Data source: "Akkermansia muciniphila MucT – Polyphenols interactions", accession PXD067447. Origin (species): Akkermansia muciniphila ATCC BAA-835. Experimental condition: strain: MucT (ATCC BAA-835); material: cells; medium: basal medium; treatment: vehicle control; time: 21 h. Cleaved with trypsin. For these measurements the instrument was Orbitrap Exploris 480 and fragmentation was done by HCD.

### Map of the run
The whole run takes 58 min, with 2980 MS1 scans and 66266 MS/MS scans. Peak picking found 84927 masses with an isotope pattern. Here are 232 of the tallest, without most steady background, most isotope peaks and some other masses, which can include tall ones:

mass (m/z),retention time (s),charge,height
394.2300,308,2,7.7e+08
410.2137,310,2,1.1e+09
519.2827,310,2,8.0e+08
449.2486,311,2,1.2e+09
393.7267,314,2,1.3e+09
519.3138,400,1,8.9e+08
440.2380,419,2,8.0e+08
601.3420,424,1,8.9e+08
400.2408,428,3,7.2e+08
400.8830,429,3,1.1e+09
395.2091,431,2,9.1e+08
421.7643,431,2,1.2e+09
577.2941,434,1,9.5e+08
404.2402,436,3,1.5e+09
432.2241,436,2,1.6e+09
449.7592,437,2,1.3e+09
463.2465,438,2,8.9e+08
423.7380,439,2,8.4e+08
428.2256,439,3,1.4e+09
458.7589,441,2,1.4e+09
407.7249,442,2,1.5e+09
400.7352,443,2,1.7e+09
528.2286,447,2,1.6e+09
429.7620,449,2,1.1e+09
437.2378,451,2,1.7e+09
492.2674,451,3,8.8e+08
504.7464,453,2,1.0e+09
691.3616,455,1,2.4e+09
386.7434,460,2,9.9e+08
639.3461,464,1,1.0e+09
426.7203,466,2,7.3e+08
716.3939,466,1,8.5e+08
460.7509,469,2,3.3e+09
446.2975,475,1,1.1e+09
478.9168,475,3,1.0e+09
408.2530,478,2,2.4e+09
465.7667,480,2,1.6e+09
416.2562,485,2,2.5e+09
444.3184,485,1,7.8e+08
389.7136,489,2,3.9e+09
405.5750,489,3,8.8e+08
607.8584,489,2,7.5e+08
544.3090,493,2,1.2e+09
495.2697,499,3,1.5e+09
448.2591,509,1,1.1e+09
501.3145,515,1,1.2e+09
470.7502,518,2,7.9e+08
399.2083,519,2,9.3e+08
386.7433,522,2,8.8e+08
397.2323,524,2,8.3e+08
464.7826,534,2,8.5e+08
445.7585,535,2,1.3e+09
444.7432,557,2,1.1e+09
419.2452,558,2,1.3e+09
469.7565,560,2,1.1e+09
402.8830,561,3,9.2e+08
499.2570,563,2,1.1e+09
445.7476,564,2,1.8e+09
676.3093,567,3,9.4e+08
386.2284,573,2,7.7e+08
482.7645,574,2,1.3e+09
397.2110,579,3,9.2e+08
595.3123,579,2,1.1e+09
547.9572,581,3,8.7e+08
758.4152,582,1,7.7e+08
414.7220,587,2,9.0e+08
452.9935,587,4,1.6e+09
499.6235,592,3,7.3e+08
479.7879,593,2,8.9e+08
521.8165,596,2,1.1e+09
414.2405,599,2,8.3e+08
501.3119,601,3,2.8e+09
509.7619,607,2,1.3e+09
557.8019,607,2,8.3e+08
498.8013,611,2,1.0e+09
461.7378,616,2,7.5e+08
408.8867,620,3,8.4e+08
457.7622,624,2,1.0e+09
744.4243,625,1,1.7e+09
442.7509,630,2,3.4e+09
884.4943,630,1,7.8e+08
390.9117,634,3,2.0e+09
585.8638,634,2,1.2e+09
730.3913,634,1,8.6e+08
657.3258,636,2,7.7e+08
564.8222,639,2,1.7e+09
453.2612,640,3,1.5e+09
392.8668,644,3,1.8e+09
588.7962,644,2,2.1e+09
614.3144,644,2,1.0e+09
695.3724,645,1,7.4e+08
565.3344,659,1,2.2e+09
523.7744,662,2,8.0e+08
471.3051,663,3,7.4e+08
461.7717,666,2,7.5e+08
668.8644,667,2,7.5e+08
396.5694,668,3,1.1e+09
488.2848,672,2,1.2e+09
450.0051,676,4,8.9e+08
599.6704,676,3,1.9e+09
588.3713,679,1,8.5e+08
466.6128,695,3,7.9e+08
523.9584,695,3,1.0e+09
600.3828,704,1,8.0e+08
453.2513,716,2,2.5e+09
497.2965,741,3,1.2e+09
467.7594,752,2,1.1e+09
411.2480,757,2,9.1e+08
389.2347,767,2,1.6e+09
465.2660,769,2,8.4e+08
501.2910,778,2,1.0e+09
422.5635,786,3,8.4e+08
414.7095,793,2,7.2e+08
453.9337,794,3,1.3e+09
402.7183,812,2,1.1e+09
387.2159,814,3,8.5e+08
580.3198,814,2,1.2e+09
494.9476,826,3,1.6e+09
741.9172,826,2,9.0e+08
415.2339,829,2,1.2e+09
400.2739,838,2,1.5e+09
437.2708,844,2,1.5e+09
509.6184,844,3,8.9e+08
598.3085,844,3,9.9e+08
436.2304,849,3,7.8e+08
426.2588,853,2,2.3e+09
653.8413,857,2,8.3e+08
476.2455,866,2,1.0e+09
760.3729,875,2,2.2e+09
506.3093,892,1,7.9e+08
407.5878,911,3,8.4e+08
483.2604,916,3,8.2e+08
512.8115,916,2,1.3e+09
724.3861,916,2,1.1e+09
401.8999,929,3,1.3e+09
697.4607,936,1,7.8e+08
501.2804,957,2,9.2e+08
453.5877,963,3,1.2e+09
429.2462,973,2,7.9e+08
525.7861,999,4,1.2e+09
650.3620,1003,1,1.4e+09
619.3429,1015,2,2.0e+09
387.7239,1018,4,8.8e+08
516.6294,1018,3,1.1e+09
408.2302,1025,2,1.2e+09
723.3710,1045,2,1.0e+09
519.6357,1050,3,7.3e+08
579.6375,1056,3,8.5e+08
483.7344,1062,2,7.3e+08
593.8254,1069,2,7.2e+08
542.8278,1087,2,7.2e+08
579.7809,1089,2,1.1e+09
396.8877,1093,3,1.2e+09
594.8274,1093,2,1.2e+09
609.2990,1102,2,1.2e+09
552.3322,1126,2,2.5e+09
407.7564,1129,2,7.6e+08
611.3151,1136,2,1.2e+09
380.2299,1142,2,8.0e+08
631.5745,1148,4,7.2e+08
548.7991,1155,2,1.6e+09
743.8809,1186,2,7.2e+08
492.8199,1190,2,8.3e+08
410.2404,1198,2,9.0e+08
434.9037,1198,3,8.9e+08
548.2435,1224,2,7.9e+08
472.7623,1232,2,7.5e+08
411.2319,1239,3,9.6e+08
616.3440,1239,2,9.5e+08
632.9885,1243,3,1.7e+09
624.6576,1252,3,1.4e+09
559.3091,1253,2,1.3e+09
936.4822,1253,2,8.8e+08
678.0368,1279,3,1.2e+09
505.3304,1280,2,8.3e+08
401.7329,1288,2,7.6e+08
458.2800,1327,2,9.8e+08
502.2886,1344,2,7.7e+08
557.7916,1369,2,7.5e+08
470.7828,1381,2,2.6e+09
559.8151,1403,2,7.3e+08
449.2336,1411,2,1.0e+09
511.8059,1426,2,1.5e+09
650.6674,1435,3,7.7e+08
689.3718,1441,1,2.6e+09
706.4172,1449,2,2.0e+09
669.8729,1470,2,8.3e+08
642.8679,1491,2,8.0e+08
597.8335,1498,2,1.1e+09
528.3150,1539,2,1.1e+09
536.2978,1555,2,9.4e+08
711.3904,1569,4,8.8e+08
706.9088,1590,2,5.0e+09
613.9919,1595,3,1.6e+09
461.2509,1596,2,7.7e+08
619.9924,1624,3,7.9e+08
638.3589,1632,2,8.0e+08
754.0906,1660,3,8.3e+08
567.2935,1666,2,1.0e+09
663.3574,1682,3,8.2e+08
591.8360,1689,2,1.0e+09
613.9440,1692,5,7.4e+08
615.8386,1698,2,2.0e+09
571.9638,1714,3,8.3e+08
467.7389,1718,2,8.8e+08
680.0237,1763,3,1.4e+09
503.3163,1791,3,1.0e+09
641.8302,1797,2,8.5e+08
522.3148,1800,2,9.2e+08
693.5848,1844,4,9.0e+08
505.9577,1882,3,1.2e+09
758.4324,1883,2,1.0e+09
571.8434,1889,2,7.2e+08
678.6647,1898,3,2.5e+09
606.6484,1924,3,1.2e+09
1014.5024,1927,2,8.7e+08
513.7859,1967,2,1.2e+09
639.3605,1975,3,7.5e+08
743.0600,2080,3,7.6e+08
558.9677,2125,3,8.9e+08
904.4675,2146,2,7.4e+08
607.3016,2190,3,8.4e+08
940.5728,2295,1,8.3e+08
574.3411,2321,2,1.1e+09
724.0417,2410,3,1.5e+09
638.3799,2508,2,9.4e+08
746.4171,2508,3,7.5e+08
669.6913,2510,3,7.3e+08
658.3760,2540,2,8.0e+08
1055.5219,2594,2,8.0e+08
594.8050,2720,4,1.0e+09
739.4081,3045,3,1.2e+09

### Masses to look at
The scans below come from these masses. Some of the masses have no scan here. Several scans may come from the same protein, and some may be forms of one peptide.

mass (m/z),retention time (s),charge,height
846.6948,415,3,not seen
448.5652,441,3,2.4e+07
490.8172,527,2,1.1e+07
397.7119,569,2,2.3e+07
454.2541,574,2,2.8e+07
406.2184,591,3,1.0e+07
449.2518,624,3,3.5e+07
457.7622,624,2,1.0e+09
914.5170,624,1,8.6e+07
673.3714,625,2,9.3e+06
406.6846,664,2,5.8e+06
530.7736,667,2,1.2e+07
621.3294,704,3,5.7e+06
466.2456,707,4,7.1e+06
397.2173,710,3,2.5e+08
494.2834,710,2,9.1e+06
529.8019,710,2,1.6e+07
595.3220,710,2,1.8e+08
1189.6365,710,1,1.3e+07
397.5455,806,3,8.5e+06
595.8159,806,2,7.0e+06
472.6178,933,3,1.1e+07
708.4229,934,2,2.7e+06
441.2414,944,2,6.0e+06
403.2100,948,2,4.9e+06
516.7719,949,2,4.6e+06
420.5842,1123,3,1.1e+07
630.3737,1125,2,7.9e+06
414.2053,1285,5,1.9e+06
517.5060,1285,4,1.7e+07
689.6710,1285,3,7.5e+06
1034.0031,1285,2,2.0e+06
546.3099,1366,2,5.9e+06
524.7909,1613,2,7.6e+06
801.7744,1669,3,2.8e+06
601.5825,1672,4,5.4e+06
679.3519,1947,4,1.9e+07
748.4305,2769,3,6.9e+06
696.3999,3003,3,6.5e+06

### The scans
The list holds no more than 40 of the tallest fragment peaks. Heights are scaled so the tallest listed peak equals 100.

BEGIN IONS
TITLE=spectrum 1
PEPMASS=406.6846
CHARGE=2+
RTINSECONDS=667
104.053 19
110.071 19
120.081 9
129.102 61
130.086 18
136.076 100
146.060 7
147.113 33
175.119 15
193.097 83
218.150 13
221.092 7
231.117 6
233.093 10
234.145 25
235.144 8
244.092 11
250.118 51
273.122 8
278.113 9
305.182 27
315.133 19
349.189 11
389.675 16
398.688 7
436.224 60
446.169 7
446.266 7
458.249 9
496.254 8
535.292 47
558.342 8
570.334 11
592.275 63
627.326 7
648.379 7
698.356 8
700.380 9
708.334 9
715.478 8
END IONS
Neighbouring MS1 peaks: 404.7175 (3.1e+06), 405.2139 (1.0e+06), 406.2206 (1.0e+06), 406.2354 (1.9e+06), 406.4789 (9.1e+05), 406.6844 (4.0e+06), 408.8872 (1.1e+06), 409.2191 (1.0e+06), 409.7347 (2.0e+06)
Top hit: GYGADMAK (very high, 99%)
From: DNA primase (dnaG, B2UM01)
Fragment ions: 147.113 [y1] | 218.150 [y2] | 349.189 [y3] | 592.275 [y6] | 221.092 [b2] | 278.113 [b3] | 129.102 [y1-H2O] | 130.086 [y1-NH3] | 446.169 [b5-H2O] | 193.097 [a2] | 250.118 [a3] | 244.092 [int GAD] | 104.053 [immonium M] | 136.076 [immonium Y]
Looks chimeric with: NYVMASK [z=2] - 234.145 [y2] | 305.182 [y3] | 436.224 [y4] | 535.292 [y5] | 698.356 [y6]

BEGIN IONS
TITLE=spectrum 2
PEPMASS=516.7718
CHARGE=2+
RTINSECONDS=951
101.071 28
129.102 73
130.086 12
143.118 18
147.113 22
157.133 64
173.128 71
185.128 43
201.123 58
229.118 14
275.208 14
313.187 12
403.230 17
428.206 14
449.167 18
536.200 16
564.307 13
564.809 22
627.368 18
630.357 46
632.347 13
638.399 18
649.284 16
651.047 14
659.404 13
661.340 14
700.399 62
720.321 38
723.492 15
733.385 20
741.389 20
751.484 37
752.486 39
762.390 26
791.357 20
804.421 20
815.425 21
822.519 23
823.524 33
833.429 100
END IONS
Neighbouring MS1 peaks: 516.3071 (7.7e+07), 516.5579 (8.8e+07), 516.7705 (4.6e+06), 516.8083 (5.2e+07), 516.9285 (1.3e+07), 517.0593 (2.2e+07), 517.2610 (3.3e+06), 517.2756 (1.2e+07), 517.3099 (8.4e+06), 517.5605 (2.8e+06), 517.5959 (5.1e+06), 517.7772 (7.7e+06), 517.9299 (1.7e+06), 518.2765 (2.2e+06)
Top hit: DLATADVATR (high, 90%)
From: DNA primase (dnaG, B2UM01)
Fragment ions: 632.347 [y6] | 733.385 [y7] | 804.421 [y8] | 229.118 [b2] | 201.123 [a2]

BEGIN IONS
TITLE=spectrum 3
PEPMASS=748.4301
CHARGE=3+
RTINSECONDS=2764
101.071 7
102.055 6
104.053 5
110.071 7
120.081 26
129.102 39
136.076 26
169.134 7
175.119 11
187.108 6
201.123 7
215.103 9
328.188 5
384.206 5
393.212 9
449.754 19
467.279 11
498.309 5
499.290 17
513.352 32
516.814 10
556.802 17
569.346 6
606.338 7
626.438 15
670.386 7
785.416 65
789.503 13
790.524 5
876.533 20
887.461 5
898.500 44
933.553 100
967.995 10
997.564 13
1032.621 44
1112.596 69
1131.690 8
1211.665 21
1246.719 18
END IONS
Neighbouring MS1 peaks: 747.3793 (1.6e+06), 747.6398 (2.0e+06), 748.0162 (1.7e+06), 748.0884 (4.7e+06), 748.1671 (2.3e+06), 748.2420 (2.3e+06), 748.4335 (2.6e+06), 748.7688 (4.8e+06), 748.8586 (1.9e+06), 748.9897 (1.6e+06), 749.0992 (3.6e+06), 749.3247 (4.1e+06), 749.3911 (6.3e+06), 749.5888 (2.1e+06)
Top hit: RVLEATDIVDVVGSYLPLKR (very high, 99%)
From: DNA primase (dnaG, B2UM01)
Fragment ions: 175.119 [y1] | 513.352 [y4] | 626.438 [y5] | 789.503 [y6] | 876.533 [y7] | 933.553 [y8] | 467.279 [y8++] | 1032.621 [y9] | 516.814 [y9++] | 1131.690 [y10] | 1246.719 [y11] | 498.309 [b4] | 569.346 [b5] | 670.386 [b6] | 785.416 [b7] | 393.212 [b7++] | 898.500 [b8] | 449.754 [b8++] | 997.564 [b9] | 499.290 [b9++] | 1112.596 [b10] | 556.802 [b10++] | 1211.665 [b11] | 606.338 [b11++] | 120.081 [b2-NH3++] | 384.206 [b7-H2O++] | 187.108 [int VD-CO] | 215.103 [int VD] | 328.188 [int DIV] | 102.055 [immonium E] | 136.076 [immonium Y]

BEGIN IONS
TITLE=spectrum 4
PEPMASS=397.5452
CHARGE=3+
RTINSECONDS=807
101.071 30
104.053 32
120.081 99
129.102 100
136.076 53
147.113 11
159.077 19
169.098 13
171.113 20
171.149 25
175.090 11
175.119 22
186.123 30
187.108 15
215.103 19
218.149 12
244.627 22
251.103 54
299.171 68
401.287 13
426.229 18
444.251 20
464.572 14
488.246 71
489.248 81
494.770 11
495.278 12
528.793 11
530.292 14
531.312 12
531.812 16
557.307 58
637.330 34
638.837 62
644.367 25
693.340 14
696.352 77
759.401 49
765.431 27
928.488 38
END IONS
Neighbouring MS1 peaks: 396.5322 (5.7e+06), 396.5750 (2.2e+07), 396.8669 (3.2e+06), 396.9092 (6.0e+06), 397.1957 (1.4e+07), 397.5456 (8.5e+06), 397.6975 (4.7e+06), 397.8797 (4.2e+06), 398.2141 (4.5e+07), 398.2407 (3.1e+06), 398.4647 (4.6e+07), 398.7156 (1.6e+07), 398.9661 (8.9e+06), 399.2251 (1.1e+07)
Top hit: MATKN[+0.9840]GADIIR (high, 90%)
From: Large ribosomal subunit protein bL34 (rpmH, B2URJ7)
Fragment ions: 175.119 [y1] | 401.287 [y3] | 644.367 [y6] | 759.401 [y7] | 444.251 [y8++] | 494.770 [y9++] | 530.292 [y10++] | 175.090 [a2] | 104.053 [immonium M]

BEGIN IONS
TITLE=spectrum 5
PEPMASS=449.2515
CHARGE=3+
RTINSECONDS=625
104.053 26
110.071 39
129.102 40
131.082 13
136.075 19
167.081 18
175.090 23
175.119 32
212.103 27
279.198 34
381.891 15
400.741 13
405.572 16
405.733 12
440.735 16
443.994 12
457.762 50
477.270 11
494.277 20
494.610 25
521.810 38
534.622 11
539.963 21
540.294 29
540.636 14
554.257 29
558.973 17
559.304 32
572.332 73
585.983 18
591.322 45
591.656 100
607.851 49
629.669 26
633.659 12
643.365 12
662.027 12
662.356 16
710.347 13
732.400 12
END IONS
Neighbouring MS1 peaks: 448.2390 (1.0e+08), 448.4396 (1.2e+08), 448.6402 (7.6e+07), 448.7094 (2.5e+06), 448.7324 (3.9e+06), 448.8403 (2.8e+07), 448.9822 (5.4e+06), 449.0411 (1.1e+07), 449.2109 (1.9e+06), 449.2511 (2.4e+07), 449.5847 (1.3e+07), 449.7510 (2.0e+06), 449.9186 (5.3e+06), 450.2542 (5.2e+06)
Against scan 4, this peptide measures about 155.12 Da heavier. The peaks in common include scan 4's y1. Moved by the same mass, divided by the ion's charge: that scan's y8++ to 521.810 (y9++ here), y9++ to 572.332 (y10++ here), y10++ to 607.851 (y11++ here).
Top hit: MATKNGADIIRR (very high, 99%)
From: Large ribosomal subunit protein bL34 (rpmH, B2URJ7)
Fragment ions: 175.119 [y1] | 279.198 [y4++] | 400.741 [y7++] | 457.762 [y8++] | 521.810 [y9++] | 572.332 [y10++] | 381.891 [y10+++] | 607.851 [y11++] | 405.572 [y11+++] | 175.090 [a2] | 104.053 [immonium M]

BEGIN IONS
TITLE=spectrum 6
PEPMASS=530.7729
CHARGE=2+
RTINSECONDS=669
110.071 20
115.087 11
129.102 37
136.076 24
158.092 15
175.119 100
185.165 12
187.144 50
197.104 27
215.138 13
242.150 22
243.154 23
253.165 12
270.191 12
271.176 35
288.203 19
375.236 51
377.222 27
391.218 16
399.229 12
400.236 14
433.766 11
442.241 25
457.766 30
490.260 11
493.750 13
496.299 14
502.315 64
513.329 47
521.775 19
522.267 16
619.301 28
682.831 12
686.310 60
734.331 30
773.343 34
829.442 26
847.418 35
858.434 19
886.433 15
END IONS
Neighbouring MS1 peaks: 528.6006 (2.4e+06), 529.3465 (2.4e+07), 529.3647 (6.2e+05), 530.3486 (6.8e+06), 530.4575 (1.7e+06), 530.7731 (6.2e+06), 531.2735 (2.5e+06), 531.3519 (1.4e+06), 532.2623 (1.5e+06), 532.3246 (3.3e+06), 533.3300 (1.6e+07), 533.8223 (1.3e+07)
Top hit: GRIDEDSIR (very high, 99%)
From: DNA primase (dnaG, B2UM01)
Fragment ions: 175.119 [y1] | 288.203 [y2] | 375.236 [y3] | 490.260 [y4] | 619.301 [y5] | 734.331 [y6] | 847.418 [y7] | 442.241 [b4] | 686.310 [b6] | 773.343 [b7] | 886.433 [b8] | 158.092 [y1-NH3] | 270.191 [y2-H2O] | 271.176 [y2-NH3] | 493.750 [y8-NH3++] | 197.104 [b2-NH3] | 858.434 [a8]

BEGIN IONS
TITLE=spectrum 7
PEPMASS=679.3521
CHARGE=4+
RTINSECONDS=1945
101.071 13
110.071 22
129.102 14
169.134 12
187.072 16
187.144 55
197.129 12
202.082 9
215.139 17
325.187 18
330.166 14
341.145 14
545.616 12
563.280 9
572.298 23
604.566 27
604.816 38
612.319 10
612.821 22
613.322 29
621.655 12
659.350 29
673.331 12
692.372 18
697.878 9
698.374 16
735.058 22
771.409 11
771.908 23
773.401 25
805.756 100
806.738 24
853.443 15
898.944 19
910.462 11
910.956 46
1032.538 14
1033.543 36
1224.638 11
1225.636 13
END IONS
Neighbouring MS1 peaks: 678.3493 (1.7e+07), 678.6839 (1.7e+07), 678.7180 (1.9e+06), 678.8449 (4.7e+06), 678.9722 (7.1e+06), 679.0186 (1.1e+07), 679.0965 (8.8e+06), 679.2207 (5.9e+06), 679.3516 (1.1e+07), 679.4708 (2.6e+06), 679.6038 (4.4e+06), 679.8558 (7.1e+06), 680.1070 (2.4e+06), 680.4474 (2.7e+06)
Top hit: EGIPDQVLIDSGLANRGERGDLYAR (moderate, 70%); else EGLPDQVLIDSGLANRGERGDLYAR (very low, 20%)
These differ only by I and L, which have the same mass.
From: DNA primase (dnaG, B2UM01)
Fragment ions (first sequence): 545.616 [y15+++] | 621.655 [y17+++] | 659.350 [y18+++] | 692.372 [y19+++] | 735.058 [y20+++] | 773.401 [y21+++] | 805.756 [y22+++] | 604.566 [y22++++] | 187.072 [b2] | 341.145 [int PDQ] | 101.071 [immonium Q] | 604.816 [y22++++ isotope]

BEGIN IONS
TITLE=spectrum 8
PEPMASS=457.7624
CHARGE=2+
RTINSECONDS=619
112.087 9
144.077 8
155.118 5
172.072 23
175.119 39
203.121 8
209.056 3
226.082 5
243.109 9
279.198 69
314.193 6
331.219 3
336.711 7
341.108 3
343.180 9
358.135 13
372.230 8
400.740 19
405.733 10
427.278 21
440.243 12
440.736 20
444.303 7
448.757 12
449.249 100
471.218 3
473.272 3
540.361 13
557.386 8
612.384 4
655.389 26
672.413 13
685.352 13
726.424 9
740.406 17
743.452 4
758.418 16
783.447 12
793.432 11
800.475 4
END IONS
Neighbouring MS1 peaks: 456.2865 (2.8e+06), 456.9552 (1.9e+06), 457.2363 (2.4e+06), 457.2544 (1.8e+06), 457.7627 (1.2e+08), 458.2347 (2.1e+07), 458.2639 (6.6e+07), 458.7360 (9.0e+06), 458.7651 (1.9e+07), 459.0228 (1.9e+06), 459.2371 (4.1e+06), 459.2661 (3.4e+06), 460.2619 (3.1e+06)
Against scan 5, this peptide measures about 431.22 Da lighter. Recurring here: that scan's y1, y4++ and y7++.
Top hit: NGADIIRR (very high, 99%)
From: Large ribosomal subunit protein bL34 (rpmH, B2URJ7)
Fragment ions: 175.119 [y1] | 331.219 [y2] | 444.303 [y3] | 557.386 [y4] | 279.198 [y4++] | 672.413 [y5] | 336.711 [y5++] | 743.452 [y6] | 372.230 [y6++] | 800.475 [y7] | 400.740 [y7++] | 172.072 [b2] | 243.109 [b3] | 358.135 [b4] | 471.218 [b5] | 740.406 [b7] | 314.193 [y2-NH3] | 427.278 [y3-NH3] | 540.361 [y4-NH3] | 655.389 [y5-NH3] | 726.424 [y6-NH3] | 783.447 [y7-NH3] | 226.082 [b3-NH3] | 341.108 [b4-NH3] | 144.077 [a2] | 448.757 [prec-H2O++] | 449.249 [prec-NH3++] | 112.087 [immonium R-NH3]

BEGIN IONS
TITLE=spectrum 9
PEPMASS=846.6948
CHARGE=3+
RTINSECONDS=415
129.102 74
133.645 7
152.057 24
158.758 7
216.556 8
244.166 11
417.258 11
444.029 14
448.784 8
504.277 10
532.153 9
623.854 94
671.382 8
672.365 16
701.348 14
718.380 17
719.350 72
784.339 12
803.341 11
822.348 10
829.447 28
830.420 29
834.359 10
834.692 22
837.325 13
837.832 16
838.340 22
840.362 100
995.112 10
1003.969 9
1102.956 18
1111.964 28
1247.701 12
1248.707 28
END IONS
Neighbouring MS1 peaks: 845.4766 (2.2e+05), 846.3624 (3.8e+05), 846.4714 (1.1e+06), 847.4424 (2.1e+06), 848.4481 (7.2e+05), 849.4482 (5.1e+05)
Top hit: unidentified

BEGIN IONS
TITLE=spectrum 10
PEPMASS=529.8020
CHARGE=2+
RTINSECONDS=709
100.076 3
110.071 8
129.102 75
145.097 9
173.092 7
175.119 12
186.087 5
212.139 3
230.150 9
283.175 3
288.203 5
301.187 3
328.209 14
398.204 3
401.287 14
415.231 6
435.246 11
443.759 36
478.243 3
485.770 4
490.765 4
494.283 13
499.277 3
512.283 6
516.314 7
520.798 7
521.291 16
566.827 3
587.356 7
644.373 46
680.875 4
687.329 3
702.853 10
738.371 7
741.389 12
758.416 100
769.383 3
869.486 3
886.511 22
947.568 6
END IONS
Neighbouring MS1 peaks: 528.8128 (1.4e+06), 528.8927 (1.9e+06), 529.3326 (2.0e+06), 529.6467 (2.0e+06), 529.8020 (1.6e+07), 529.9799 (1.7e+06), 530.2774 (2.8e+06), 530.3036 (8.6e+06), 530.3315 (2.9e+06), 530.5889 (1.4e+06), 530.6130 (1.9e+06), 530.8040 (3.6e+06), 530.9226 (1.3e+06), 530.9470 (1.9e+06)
Compared with scan 4, this peptide measures about 132.02 Da lighter. The peaks in common include that scan's y1, y3 and y6.
Top hit: ATKNGADIIR (very high, 99%)
From: Large ribosomal subunit protein bL34 (rpmH, B2URJ7)
Fragment ions: 175.119 [y1] | 288.203 [y2] | 401.287 [y3] | 516.314 [y4] | 587.356 [y5] | 644.373 [y6] | 758.416 [y7] | 886.511 [y8] | 443.759 [y8++] | 494.283 [y9++] | 173.092 [b2] | 301.187 [b3] | 415.231 [b4] | 741.389 [y7-NH3] | 869.486 [y8-NH3] | 435.246 [y8-NH3++] | 485.770 [y9-NH3++] | 283.175 [b3-H2O] | 398.204 [b4-NH3] | 145.097 [a2] | 520.798 [prec-H2O++] | 521.291 [prec-NH3++] | 212.139 [int TK-H2O] | 230.150 [int TK]

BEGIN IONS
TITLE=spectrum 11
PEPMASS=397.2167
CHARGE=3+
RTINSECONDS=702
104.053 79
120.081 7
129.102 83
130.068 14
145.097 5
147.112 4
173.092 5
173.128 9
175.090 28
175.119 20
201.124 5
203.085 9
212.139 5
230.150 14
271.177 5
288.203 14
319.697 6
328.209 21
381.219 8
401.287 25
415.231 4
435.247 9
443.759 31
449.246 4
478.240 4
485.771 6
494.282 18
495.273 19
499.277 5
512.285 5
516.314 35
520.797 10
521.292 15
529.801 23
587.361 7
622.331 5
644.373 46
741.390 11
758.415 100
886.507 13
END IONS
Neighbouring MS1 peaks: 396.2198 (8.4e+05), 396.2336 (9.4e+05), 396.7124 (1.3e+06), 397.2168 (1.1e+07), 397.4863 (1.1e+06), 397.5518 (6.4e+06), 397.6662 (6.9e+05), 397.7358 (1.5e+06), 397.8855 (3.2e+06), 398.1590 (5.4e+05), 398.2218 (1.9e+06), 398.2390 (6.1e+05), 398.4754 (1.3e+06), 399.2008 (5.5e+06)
Relative to scan 4, the neutral mass is about 0.99 Da lighter. The peaks in common include scan 4's y1, y3 and y6. Shifted by that mass, divided by the ion's charge: scan 4's y7 to 758.415, y8++ to 443.759, y9++ to 494.282, y10++ to 529.801.
Top hit: MATKNGADIIR (very high, 99%)
From: Large ribosomal subunit protein bL34 (rpmH, B2URJ7)
Fragment ions: 175.119 [y1] | 288.203 [y2] | 401.287 [y3] | 516.314 [y4] | 644.373 [y6] | 758.415 [y7] | 886.507 [y8] | 443.759 [y8++] | 494.282 [y9++] | 529.801 [y10++] | 203.085 [b2] | 271.177 [y2-NH3] | 741.390 [y7-NH3] | 435.247 [y8-NH3++] | 485.771 [y9-NH3++] | 520.797 [y10-H2O++] | 521.292 [y10-NH3++] | 175.090 [a2] | 145.097 [int AT-CO] | 173.092 [int AT] | 212.139 [int TK-H2O] | 230.150 [int TK] | 415.231 [int ATKN] | 104.053 [immonium M]

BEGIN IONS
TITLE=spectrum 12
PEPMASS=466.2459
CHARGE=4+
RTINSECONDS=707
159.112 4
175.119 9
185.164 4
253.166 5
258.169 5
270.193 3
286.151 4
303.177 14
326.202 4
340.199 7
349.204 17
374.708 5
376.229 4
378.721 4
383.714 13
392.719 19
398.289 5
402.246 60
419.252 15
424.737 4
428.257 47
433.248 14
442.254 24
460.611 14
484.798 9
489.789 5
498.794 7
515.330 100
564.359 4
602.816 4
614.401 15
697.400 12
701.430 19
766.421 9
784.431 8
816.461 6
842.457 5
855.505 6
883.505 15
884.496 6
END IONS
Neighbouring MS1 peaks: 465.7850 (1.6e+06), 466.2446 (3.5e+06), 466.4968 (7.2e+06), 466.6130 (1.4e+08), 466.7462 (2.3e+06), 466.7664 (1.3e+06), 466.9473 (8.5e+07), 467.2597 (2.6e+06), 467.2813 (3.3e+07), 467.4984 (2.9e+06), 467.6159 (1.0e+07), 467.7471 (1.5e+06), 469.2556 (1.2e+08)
Top hit: KTAEEVPQHPPVKMDR (low, 60%)
From: DNA primase (dnaG, B2UM01), if the peptide is right
Fragment ions: 175.119 [y1] | 842.457 [y7] | 602.816 [y10++]
Looks chimeric with: LRKPSDSVIVQR [z=3] - 270.193 [b2] | 303.177 [y2] | 398.289 [b3] | 402.246 [y3] | 515.330 [y4] | 614.401 [y5] | 697.400 [b6] | 701.430 [y6] | 784.431 [b7] | 816.461 [y7] | 883.505 [b8]

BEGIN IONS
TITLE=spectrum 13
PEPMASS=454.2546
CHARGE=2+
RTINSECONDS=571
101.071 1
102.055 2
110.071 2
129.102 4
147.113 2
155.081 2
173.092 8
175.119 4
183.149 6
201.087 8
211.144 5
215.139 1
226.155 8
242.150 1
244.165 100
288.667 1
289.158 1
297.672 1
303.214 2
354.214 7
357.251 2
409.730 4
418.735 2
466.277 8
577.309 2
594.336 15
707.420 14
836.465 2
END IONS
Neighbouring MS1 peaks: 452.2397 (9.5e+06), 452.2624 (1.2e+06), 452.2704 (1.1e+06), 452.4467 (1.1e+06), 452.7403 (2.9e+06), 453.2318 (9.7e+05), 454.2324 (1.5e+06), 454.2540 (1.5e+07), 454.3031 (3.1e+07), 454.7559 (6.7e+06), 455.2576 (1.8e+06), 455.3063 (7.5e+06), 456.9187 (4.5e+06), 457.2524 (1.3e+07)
Top hit: AEIQYKR (very high, 99%)
From: Large ribosomal subunit protein bL34 (rpmH, B2URJ7)
Fragment ions: 175.119 [y1] | 303.214 [y2] | 466.277 [y3] | 594.336 [y4] | 297.672 [y4++] | 707.420 [y5] | 354.214 [y5++] | 836.465 [y6] | 418.735 [y6++] | 201.087 [b2] | 577.309 [y4-NH3] | 289.158 [y4-NH3++] | 409.730 [y6-H2O++] | 173.092 [a2] | 101.071 [immonium Q] | 102.055 [immonium E]

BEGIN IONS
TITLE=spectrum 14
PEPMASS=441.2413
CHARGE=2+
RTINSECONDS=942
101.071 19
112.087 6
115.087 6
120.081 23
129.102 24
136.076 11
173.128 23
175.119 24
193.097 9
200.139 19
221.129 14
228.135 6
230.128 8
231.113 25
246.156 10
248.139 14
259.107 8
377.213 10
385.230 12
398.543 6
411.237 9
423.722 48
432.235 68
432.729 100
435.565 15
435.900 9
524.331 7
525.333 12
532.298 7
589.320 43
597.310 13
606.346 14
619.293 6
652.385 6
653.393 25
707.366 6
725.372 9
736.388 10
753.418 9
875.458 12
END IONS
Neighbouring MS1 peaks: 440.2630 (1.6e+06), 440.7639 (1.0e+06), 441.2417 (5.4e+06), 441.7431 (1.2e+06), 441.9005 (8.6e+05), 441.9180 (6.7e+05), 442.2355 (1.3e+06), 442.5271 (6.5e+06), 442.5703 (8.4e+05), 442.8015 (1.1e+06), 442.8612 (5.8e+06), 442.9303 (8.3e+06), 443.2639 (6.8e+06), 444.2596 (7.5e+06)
Top hit: QFGFRAR (high, 95%)
From: Large ribosomal subunit protein bL34 (rpmH, B2URJ7)
Fragment ions: 175.119 [y1] | 246.156 [y2] | 606.346 [y5] | 753.418 [y6] | 377.213 [y6++] | 707.366 [b6] | 385.230 [y3-NH3] | 532.298 [y4-NH3] | 589.320 [y5-NH3] | 736.388 [y6-NH3] | 259.107 [b2-NH3] | 619.293 [b5-NH3] | 101.071 [a1] | 248.139 [a2] | 432.235 [prec-H2O++] | 432.729 [prec-NH3++] | 112.087 [immonium R-NH3] | 120.081 [immonium F]

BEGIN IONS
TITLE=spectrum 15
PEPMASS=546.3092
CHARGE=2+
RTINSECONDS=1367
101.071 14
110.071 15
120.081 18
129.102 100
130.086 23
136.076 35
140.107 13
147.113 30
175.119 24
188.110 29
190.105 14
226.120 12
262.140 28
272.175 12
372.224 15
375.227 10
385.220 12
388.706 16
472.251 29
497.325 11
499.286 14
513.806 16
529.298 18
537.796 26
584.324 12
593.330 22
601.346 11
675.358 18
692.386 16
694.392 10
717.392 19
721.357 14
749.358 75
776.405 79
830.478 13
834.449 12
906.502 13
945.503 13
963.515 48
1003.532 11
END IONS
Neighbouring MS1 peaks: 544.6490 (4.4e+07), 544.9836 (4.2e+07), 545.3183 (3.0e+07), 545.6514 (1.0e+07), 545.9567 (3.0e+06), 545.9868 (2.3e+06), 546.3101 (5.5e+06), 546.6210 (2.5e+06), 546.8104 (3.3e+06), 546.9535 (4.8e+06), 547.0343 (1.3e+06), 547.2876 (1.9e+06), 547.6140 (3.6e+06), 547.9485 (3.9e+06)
Top hit: KGDVVFALDK (very high, 99%)
From: DNA primase (dnaG, B2UM01)
Fragment ions: 147.113 [y1] | 262.140 [y2] | 375.227 [y3] | 593.330 [y5] | 963.515 [y9] | 499.286 [b5] | 717.392 [b7] | 830.478 [b8] | 945.503 [b9] | 129.102 [y1-H2O] | 130.086 [y1-NH3] | 537.796 [prec-NH3++] | 120.081 [immonium F]
Looks chimeric with: RIDSYGGITERWGK [z=3] - 385.220 [b3] | 472.251 [b4] | 675.358 [y5] | 749.358 [b7] | 776.405 [y6] | 1003.532 [y9]

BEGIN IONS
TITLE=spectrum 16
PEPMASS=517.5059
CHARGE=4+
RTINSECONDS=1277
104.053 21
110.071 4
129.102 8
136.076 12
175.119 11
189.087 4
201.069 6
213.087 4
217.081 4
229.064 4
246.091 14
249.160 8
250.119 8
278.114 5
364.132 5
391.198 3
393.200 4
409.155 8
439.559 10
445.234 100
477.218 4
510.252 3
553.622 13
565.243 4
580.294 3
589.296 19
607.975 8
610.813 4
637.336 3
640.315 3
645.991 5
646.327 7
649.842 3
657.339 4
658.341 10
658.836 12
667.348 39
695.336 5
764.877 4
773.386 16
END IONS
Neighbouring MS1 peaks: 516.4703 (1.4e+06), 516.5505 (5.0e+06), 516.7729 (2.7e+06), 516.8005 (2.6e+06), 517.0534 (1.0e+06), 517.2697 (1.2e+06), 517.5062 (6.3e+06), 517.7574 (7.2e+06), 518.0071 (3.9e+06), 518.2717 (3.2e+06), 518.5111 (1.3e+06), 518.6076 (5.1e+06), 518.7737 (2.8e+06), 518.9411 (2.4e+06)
Top hit: MNYLPDPGRYSHAAYRR (high, 90%)
From: Aldo/keto reductase (Amuc_1527, B2ULG1)
Fragment ions: 175.119 [y1] | 667.348 [y11++] | 445.234 [y11+++] | 773.386 [y13++] | 553.622 [y14+++] | 607.975 [y15+++] | 645.991 [y16+++] | 246.091 [b2] | 409.155 [b3] | 658.341 [y11-H2O++] | 658.836 [y11-NH3++] | 764.877 [y13-NH3++] | 229.064 [b2-NH3] | 213.087 [int PD] | 250.119 [int NY-CO] | 278.114 [int NY] | 391.198 [int NYL] | 104.053 [immonium M] | 110.071 [immonium H] | 136.076 [immonium Y] | 646.327 [y16+++ isotope]

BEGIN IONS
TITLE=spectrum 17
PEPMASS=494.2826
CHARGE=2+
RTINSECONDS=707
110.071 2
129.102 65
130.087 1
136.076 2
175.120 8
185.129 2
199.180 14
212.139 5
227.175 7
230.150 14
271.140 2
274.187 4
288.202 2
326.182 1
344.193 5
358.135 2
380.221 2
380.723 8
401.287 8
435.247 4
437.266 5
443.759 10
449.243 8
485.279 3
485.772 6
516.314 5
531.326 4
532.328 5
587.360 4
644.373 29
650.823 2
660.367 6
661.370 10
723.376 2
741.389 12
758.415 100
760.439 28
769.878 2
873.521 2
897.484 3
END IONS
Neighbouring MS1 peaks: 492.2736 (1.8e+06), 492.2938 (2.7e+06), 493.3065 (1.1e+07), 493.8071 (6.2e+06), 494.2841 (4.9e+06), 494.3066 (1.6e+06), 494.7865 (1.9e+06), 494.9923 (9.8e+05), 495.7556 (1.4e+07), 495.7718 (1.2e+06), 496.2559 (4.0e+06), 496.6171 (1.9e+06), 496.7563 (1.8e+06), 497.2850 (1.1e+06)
Against scan 10, the neutral mass is about 71.04 Da lighter. The two peak together, so the shorter may have broken off the longer in the ion source. Shared peaks include that scan's y1, y2, y3, y4, y6, y7 and y8++. Shifted by that mass: that scan's b3 to 230.150 (b2 here), b4 to 344.193 (b3 here).
Top hit: TKNGADIIR (very high, 99%)
From: Large ribosomal subunit protein bL34 (rpmH, B2URJ7)
Fragment ions: 175.120 [y1] | 288.202 [y2] | 401.287 [y3] | 516.314 [y4] | 644.373 [y6] | 758.415 [y7] | 443.759 [y8++] | 230.150 [b2] | 344.193 [b3] | 741.389 [y7-NH3] | 435.247 [y8-NH3++] | 212.139 [b2-H2O] | 326.182 [b3-H2O] | 485.279 [prec-H2O++] | 485.772 [prec-NH3++] | 199.180 [int II-CO] | 227.175 [int II] | 358.135 [int NGAD]

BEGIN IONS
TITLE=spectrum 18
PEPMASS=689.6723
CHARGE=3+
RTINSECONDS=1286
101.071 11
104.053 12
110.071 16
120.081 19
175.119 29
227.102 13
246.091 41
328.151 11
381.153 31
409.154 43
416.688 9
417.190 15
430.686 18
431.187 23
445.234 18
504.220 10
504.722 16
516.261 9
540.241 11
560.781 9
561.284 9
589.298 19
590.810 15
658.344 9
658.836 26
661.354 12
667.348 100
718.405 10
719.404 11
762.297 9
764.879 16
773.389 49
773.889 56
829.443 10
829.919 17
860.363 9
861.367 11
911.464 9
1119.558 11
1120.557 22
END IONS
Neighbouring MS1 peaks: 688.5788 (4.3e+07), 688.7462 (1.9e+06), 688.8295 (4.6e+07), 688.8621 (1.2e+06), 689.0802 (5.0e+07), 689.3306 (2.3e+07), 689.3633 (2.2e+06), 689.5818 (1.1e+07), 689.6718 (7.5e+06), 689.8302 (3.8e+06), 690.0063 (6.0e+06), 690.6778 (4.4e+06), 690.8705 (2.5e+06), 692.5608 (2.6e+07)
Same neutral mass as scan 16, in a different charge state and at about the same time. Shared peaks include that scan's b2, b3, y1, y11++ and y13++.
Top hit: MNYLPDPGRYSHAAYRR (high, 90%)
From: Aldo/keto reductase (Amuc_1527, B2ULG1)
Fragment ions: 175.119 [y1] | 667.348 [y11++] | 773.389 [y13++] | 911.464 [y15++] | 246.091 [b2] | 409.154 [b3] | 658.344 [y11-H2O++] | 658.836 [y11-NH3++] | 764.879 [y13-NH3++] | 104.053 [immonium M] | 110.071 [immonium H] | 773.889 [y13++ isotope]

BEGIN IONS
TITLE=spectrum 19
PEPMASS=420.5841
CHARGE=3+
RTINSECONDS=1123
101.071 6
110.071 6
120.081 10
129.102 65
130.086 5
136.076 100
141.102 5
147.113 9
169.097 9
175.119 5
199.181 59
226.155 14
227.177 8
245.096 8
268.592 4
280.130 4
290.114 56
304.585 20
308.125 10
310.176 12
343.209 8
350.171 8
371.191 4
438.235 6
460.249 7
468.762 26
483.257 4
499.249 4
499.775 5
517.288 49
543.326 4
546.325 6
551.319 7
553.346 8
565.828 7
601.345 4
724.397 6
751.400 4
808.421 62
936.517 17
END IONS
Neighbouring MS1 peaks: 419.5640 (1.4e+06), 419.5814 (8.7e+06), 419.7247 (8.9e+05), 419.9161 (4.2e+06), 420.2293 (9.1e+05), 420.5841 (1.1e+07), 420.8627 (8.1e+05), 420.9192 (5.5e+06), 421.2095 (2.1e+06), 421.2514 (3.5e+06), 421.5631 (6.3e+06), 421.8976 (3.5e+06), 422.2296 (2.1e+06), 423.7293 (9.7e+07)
Top hit: LLPKGAEIQYK (very high, 99%)
From: Large ribosomal subunit protein bL34 (rpmH, B2URJ7)
Fragment ions: 147.113 [y1] | 310.176 [y2] | 438.235 [y3] | 551.319 [y4] | 751.400 [y6] | 808.421 [y7] | 936.517 [y8] | 468.762 [y8++] | 517.288 [y9++] | 227.177 [b2] | 129.102 [y1-H2O] | 130.086 [y1-NH3] | 460.249 [y8-NH3++] | 199.181 [a2] | 226.155 [int PK] | 371.191 [int EIQ] | 483.257 [int PKGAE] | 101.071 [immonium Q] | 136.076 [immonium Y]

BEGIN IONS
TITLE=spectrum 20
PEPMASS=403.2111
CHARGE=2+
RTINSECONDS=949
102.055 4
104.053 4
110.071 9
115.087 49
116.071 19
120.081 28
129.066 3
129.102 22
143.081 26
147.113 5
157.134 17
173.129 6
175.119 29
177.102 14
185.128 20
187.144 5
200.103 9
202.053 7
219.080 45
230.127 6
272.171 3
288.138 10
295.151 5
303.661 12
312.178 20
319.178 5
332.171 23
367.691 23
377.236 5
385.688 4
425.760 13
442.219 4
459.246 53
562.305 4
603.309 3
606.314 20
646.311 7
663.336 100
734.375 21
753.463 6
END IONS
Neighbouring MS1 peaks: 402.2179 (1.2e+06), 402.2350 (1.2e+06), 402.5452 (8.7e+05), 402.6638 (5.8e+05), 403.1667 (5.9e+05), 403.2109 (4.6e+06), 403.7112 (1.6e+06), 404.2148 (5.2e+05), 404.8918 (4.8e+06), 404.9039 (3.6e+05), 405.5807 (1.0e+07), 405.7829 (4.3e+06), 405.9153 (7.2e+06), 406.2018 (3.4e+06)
Top hit: AAGFFHR (very high, 99%)
From: DNA primase (dnaG, B2UM01)
Fragment ions: 175.119 [y1] | 312.178 [y2] | 459.246 [y3] | 606.314 [y4] | 303.661 [y4++] | 663.336 [y5] | 332.171 [y5++] | 734.375 [y6] | 367.691 [y6++] | 143.081 [b2] | 200.103 [b3] | 295.151 [y2-NH3] | 442.219 [y3-NH3] | 646.311 [y5-NH3] | 115.087 [a2] | 129.066 [int AG] | 110.071 [immonium H] | 120.081 [immonium F]

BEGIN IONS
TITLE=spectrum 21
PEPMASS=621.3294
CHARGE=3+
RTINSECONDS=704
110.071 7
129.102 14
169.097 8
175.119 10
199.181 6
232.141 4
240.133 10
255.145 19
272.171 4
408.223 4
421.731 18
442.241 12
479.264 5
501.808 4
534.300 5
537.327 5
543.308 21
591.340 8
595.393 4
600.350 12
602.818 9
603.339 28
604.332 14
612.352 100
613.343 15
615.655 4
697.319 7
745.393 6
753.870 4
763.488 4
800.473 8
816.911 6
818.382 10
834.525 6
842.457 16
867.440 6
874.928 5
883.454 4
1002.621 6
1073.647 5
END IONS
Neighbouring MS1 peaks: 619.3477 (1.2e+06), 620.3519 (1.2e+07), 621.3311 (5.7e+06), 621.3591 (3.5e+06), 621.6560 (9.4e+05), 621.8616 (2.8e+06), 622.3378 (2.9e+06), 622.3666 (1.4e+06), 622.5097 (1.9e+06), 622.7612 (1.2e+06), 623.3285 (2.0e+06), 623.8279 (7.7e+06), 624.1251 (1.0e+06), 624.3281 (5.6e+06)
Top hit: KTAEEVPQHPPVKMDR (high, 90%)
From: DNA primase (dnaG, B2UM01)
Fragment ions: 175.119 [y1] | 842.457 [y7] | 421.731 [y7++] | 602.818 [y10++] | 816.911 [y14++] | 867.440 [y15++] | 883.454 [b8] | 615.655 [prec-NH3+++] | 110.071 [immonium H]

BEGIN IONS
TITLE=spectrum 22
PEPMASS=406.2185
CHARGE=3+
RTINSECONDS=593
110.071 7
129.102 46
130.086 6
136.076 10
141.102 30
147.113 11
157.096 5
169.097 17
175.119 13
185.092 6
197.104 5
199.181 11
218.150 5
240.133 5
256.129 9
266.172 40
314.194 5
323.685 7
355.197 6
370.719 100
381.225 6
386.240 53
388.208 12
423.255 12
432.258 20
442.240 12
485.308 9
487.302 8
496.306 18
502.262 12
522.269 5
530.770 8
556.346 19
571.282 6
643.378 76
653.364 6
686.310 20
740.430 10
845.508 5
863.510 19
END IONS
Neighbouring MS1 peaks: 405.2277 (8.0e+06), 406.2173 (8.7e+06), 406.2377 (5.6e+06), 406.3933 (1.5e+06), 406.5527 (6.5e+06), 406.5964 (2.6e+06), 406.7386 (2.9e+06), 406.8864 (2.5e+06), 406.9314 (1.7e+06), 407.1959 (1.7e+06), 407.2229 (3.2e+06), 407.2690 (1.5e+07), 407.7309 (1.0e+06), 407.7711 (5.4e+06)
Relative to scan 6, this peptide measures about 156.10 Da heavier. Recurring here: scan 6's b4, b6 and y1.
Top hit: GRIDEDSIRR (very high, 99%)
From: DNA primase (dnaG, B2UM01)
Fragment ions: 175.119 [y1] | 266.172 [y4++] | 323.685 [y5++] | 388.208 [y6++] | 502.262 [y8++] | 442.240 [b4] | 571.282 [b5] | 686.310 [b6] | 314.194 [y2-NH3] | 197.104 [b2-NH3]

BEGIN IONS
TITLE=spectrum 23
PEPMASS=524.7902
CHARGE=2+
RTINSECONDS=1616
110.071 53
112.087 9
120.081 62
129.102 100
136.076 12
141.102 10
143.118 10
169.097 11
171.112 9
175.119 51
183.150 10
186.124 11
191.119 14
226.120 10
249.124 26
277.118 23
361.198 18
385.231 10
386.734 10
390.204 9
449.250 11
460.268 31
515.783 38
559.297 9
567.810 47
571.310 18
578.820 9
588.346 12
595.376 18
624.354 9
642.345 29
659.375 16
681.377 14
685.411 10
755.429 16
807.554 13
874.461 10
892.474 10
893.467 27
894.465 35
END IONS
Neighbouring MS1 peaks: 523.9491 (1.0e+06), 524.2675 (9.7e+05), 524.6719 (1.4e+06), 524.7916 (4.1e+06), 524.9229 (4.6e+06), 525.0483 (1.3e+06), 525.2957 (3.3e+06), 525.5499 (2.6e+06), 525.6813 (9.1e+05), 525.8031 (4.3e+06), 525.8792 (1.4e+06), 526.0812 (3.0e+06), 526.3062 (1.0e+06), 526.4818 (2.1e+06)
Top hit: EFLAWARR (very high, 99%)
From: DNA primase (dnaG, B2UM01)
Fragment ions: 175.119 [y1] | 659.375 [y5] | 386.734 [y6++] | 460.268 [y7++] | 277.118 [b2] | 390.204 [b3] | 874.461 [b7] | 385.231 [y3-NH3] | 571.310 [y4-NH3] | 642.345 [y5-NH3] | 755.429 [y6-NH3] | 249.124 [a2] | 515.783 [prec-H2O++] | 112.087 [immonium R-NH3] | 120.081 [immonium F]

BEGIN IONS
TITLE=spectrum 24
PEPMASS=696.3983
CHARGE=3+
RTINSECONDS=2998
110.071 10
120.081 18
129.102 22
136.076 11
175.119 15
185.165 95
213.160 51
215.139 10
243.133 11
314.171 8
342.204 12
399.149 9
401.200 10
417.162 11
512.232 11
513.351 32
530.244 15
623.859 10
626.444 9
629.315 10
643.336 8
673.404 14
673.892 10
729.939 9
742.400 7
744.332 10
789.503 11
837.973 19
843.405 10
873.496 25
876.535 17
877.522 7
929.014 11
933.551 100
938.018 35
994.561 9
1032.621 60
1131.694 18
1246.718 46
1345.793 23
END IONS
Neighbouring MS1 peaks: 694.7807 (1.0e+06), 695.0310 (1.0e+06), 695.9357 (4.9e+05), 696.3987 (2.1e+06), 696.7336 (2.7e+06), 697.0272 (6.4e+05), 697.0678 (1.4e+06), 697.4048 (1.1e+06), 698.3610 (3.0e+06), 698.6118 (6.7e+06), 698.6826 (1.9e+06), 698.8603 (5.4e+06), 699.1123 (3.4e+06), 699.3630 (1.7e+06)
Relative to scan 3, the neutral mass is about 156.10 Da lighter. The peaks in common include scan 3's y4, y5, y6, y7, y8, y9, y10 and y11. Moved by the same mass: scan 3's b4 to 342.204 (b3 here), b7 to 629.315 (b6 here), b8 to 742.400 (b7 here).
Top hit: VLEATDIVDVVGSYLPLKR (very high, 99%)
From: DNA primase (dnaG, B2UM01)
Fragment ions: 175.119 [y1] | 513.351 [y4] | 626.444 [y5] | 789.503 [y6] | 876.535 [y7] | 933.551 [y8] | 1032.621 [y9] | 1131.694 [y10] | 1246.718 [y11] | 623.859 [y11++] | 1345.793 [y12] | 673.404 [y12++] | 729.939 [y13++] | 837.973 [y15++] | 873.496 [y16++] | 938.018 [y17++] | 994.561 [y18++] | 213.160 [b2] | 342.204 [b3] | 629.315 [b6] | 742.400 [b7] | 929.014 [y17-H2O++] | 185.165 [a2] | 215.139 [int LE-CO] | 243.133 [int LE] | 314.171 [int LEA] | 417.162 [int EATD] | 136.076 [immonium Y]

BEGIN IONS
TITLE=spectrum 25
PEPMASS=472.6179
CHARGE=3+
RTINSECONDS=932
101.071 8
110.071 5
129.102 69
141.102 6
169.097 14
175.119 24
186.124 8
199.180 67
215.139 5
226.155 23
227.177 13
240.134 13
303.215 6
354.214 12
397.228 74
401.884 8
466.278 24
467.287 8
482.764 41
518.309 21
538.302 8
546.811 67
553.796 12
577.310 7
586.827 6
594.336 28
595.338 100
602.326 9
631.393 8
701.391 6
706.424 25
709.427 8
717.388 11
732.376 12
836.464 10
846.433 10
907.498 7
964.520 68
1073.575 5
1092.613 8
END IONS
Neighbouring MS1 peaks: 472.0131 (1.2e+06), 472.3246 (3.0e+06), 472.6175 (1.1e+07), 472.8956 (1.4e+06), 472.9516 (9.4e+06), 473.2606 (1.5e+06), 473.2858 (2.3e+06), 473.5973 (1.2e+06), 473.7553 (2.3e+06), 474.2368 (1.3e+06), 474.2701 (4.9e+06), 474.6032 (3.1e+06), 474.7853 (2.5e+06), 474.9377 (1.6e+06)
Compared with scan 19, the neutral mass is about 156.10 Da heavier. Shared peaks include scan 19's b2. Moved by the same mass: scan 19's y1 to 303.215 (y2 here), y2 to 466.278 (y3 here), y3 to 594.336 (y4 here), y6 to 907.498 (y7 here), y7 to 964.520 (y8 here).
Top hit: LLPKGAEIQYKR (very high, 99%)
From: Large ribosomal subunit protein bL34 (rpmH, B2URJ7)
Fragment ions: 175.119 [y1] | 303.215 [y2] | 466.278 [y3] | 594.336 [y4] | 354.214 [y5++] | 836.464 [y6] | 907.498 [y7] | 964.520 [y8] | 482.764 [y8++] | 1092.613 [y9] | 546.811 [y9++] | 595.338 [y10++] | 397.228 [y10+++] | 227.177 [b2] | 709.427 [b7] | 577.310 [y4-NH3] | 538.302 [y9-NH3++] | 586.827 [y10-NH3++] | 199.180 [a2] | 186.124 [int KG] | 226.155 [int PK] | 101.071 [immonium Q]

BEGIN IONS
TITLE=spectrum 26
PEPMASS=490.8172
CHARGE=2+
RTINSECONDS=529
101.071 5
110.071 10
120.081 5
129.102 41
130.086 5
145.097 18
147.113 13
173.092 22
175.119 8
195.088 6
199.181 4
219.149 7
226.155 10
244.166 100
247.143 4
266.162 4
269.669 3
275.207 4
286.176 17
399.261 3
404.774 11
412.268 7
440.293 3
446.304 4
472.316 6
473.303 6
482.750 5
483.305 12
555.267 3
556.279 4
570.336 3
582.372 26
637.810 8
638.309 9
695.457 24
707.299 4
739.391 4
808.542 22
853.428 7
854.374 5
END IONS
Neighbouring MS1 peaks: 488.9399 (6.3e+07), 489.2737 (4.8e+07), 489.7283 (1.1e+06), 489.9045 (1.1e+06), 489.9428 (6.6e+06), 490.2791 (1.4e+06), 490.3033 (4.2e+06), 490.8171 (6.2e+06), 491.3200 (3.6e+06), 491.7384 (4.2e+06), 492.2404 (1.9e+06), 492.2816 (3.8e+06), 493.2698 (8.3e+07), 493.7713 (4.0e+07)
Top hit: TALLVAHKK (very high, 99%)
From: DNA primase (dnaG, B2UM01)
Fragment ions: 147.113 [y1] | 275.207 [y2] | 412.268 [y3] | 483.305 [y4] | 582.372 [y5] | 695.457 [y6] | 808.542 [y7] | 404.774 [y7++] | 440.293 [y8++] | 173.092 [b2] | 286.176 [b3] | 399.261 [b4] | 129.102 [y1-H2O] | 130.086 [y1-NH3] | 145.097 [a2] | 266.162 [int HK] | 110.071 [immonium H]

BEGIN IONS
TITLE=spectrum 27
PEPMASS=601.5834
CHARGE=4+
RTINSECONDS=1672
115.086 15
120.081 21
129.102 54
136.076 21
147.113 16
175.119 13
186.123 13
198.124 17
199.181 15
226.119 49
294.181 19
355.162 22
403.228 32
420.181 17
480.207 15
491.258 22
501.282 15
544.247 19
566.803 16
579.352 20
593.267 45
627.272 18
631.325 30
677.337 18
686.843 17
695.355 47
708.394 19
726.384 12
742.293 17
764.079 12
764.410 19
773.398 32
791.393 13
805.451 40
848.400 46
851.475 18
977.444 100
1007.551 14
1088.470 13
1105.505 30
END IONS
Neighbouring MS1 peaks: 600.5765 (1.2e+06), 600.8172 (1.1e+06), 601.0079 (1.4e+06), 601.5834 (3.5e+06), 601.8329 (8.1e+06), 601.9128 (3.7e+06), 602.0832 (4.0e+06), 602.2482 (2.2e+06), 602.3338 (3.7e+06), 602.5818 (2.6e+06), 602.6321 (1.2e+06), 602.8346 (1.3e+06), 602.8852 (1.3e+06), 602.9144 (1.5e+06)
Top hit: ILRPQENVGKYVNSPETAIFK (high, 90%)
From: DNA primase (dnaG, B2UM01)
Fragment ions: 147.113 [y1] | 294.181 [y2] | 579.352 [y5] | 708.394 [y6] | 805.451 [y7] | 403.228 [y7++] | 726.384 [y19+++] | 764.079 [y20+++] | 851.475 [b7] | 129.102 [y1-H2O] | 199.181 [a2] | 355.162 [int PQE] | 120.081 [immonium F] | 136.076 [immonium Y] | 764.410 [y20+++ isotope]

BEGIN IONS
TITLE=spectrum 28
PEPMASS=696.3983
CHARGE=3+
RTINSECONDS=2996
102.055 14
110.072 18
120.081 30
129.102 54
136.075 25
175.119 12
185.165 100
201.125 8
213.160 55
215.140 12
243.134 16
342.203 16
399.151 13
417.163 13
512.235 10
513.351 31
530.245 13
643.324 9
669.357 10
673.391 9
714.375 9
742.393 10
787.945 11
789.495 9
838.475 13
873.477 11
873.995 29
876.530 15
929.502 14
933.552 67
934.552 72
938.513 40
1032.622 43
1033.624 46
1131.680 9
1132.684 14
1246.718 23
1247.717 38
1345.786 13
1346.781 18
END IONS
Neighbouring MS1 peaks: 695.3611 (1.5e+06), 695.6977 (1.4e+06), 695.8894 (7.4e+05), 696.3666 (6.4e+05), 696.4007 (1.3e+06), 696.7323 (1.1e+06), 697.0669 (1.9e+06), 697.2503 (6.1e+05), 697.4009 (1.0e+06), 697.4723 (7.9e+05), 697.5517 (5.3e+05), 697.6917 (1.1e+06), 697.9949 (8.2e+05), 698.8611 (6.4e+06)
The same precursor as scan 24 and at about the same time. The peaks in common include that scan's y6, y7, y8, y9, y10, y11, y12 and y12++.
Top hit: VLEATDIVDVVGSYLPLKR (very high, 99%)
From: DNA primase (dnaG, B2UM01)
Fragment ions: 175.119 [y1] | 513.351 [y4] | 789.495 [y6] | 876.530 [y7] | 933.552 [y8] | 1032.622 [y9] | 1131.680 [y10] | 1246.718 [y11] | 1345.786 [y12] | 673.391 [y12++] | 213.160 [b2] | 342.203 [b3] | 742.393 [b7] | 929.502 [y17-NH3++] | 185.165 [a2] | 215.140 [int LE-CO] | 243.134 [int LE] | 417.163 [int EATD] | 102.055 [immonium E] | 136.075 [immonium Y] | 934.552 [y8 isotope] | 1033.624 [y9 isotope] | 1346.781 [y12 isotope]

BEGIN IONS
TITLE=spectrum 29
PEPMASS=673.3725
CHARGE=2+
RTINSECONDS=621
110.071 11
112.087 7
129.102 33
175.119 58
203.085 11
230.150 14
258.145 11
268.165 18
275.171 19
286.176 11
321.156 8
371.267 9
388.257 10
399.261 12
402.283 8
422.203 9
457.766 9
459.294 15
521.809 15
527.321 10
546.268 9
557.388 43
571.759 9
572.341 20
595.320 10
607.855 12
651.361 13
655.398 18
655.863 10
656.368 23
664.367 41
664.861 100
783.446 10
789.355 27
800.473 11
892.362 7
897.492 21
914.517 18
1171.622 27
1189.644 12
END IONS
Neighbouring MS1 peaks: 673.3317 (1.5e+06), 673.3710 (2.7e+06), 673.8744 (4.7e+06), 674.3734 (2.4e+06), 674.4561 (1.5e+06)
Same neutral mass as scan 5, in a different charge state and at about the same time. Shared peaks include scan 5's y1, y8++, y9++ and y11++.
Top hit: MATKNGADIIRR (very high, 99%)
From: Large ribosomal subunit protein bL34 (rpmH, B2URJ7)
Fragment ions: 175.119 [y1] | 557.388 [y4] | 800.473 [y7] | 914.517 [y8] | 457.766 [y8++] | 521.809 [y9++] | 607.855 [y11++] | 203.085 [b2] | 546.268 [b5] | 789.355 [b8] | 1171.622 [b11] | 783.446 [y7-NH3] | 897.492 [y8-NH3] | 664.367 [prec-H2O++] | 664.861 [prec-NH3++] | 230.150 [int TK] | 112.087 [immonium R-NH3]

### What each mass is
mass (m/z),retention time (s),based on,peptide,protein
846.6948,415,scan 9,unknown,-
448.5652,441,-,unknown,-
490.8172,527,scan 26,TALLVAHKK,dnaG
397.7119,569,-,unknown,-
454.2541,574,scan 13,AEIQYKR,rpmH
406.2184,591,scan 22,GRIDEDSIRR,dnaG
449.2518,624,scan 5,MATKNGADIIRR,rpmH
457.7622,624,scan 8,NGADIIRR,rpmH
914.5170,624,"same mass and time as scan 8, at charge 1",NGADIIRR,rpmH
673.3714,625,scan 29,MATKNGADIIRR,rpmH
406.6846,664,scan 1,GYGADMAK,dnaG
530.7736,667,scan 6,GRIDEDSIR,dnaG
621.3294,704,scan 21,KTAEEVPQHPPVKMDR,dnaG
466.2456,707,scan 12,KTAEEVPQHPPVKMDR (uncertain),"dnaG, if the peptide is right"
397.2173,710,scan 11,MATKNGADIIR,rpmH
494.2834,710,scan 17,TKNGADIIR,rpmH
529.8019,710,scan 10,ATKNGADIIR,rpmH
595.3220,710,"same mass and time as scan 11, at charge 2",MATKNGADIIR,rpmH
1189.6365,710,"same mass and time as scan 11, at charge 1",MATKNGADIIR,rpmH
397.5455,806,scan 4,MATKN[+0.9840]GADIIR,rpmH
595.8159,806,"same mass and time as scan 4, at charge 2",MATKN[+0.9840]GADIIR,rpmH
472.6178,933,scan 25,LLPKGAEIQYKR,rpmH
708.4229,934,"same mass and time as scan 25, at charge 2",LLPKGAEIQYKR,rpmH
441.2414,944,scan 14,QFGFRAR,rpmH
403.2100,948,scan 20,AAGFFHR,dnaG
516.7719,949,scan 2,DLATADVATR,dnaG
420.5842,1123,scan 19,LLPKGAEIQYK,rpmH
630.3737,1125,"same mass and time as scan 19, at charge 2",LLPKGAEIQYK,rpmH
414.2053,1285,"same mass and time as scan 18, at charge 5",MNYLPDPGRYSHAAYRR,Aldo/keto reductase (B2ULG1)
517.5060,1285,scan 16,MNYLPDPGRYSHAAYRR,Aldo/keto reductase (B2ULG1)
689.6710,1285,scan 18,MNYLPDPGRYSHAAYRR,Aldo/keto reductase (B2ULG1)
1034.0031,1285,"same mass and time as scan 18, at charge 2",MNYLPDPGRYSHAAYRR,Aldo/keto reductase (B2ULG1)
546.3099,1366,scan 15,KGDVVFALDK,dnaG
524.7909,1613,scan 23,EFLAWARR,dnaG
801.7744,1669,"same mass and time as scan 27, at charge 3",ILRPQENVGKYVNSPETAIFK,dnaG
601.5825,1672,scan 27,ILRPQENVGKYVNSPETAIFK,dnaG
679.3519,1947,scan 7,EGIPDQVLIDSGLANRGERGDLYAR (I or L uncertain),dnaG
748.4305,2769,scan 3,RVLEATDIVDVVGSYLPLKR,dnaG
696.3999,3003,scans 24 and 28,VLEATDIVDVVGSYLPLKR,dnaG

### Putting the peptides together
- Scans 1, 2, 3, 6, 7, 15, 20, 21, 22, 23, 24, 26, 27 and 28: 13 peptides of DNA primase (dnaG, B2UM01). These scans cover residues 2-30, 113-128, 147-154, 167-199, 222-252, 408-417 and 447-462 of its 599 residues. Scan 12 may belong here too.
- Scans 4, 5, 8, 10, 11, 13, 14, 17, 19, 25 and 29: 9 peptides of Large ribosomal subunit protein bL34 (rpmH, B2URJ7). These scans cover residues 16-34 and 43-54 of its 61 residues.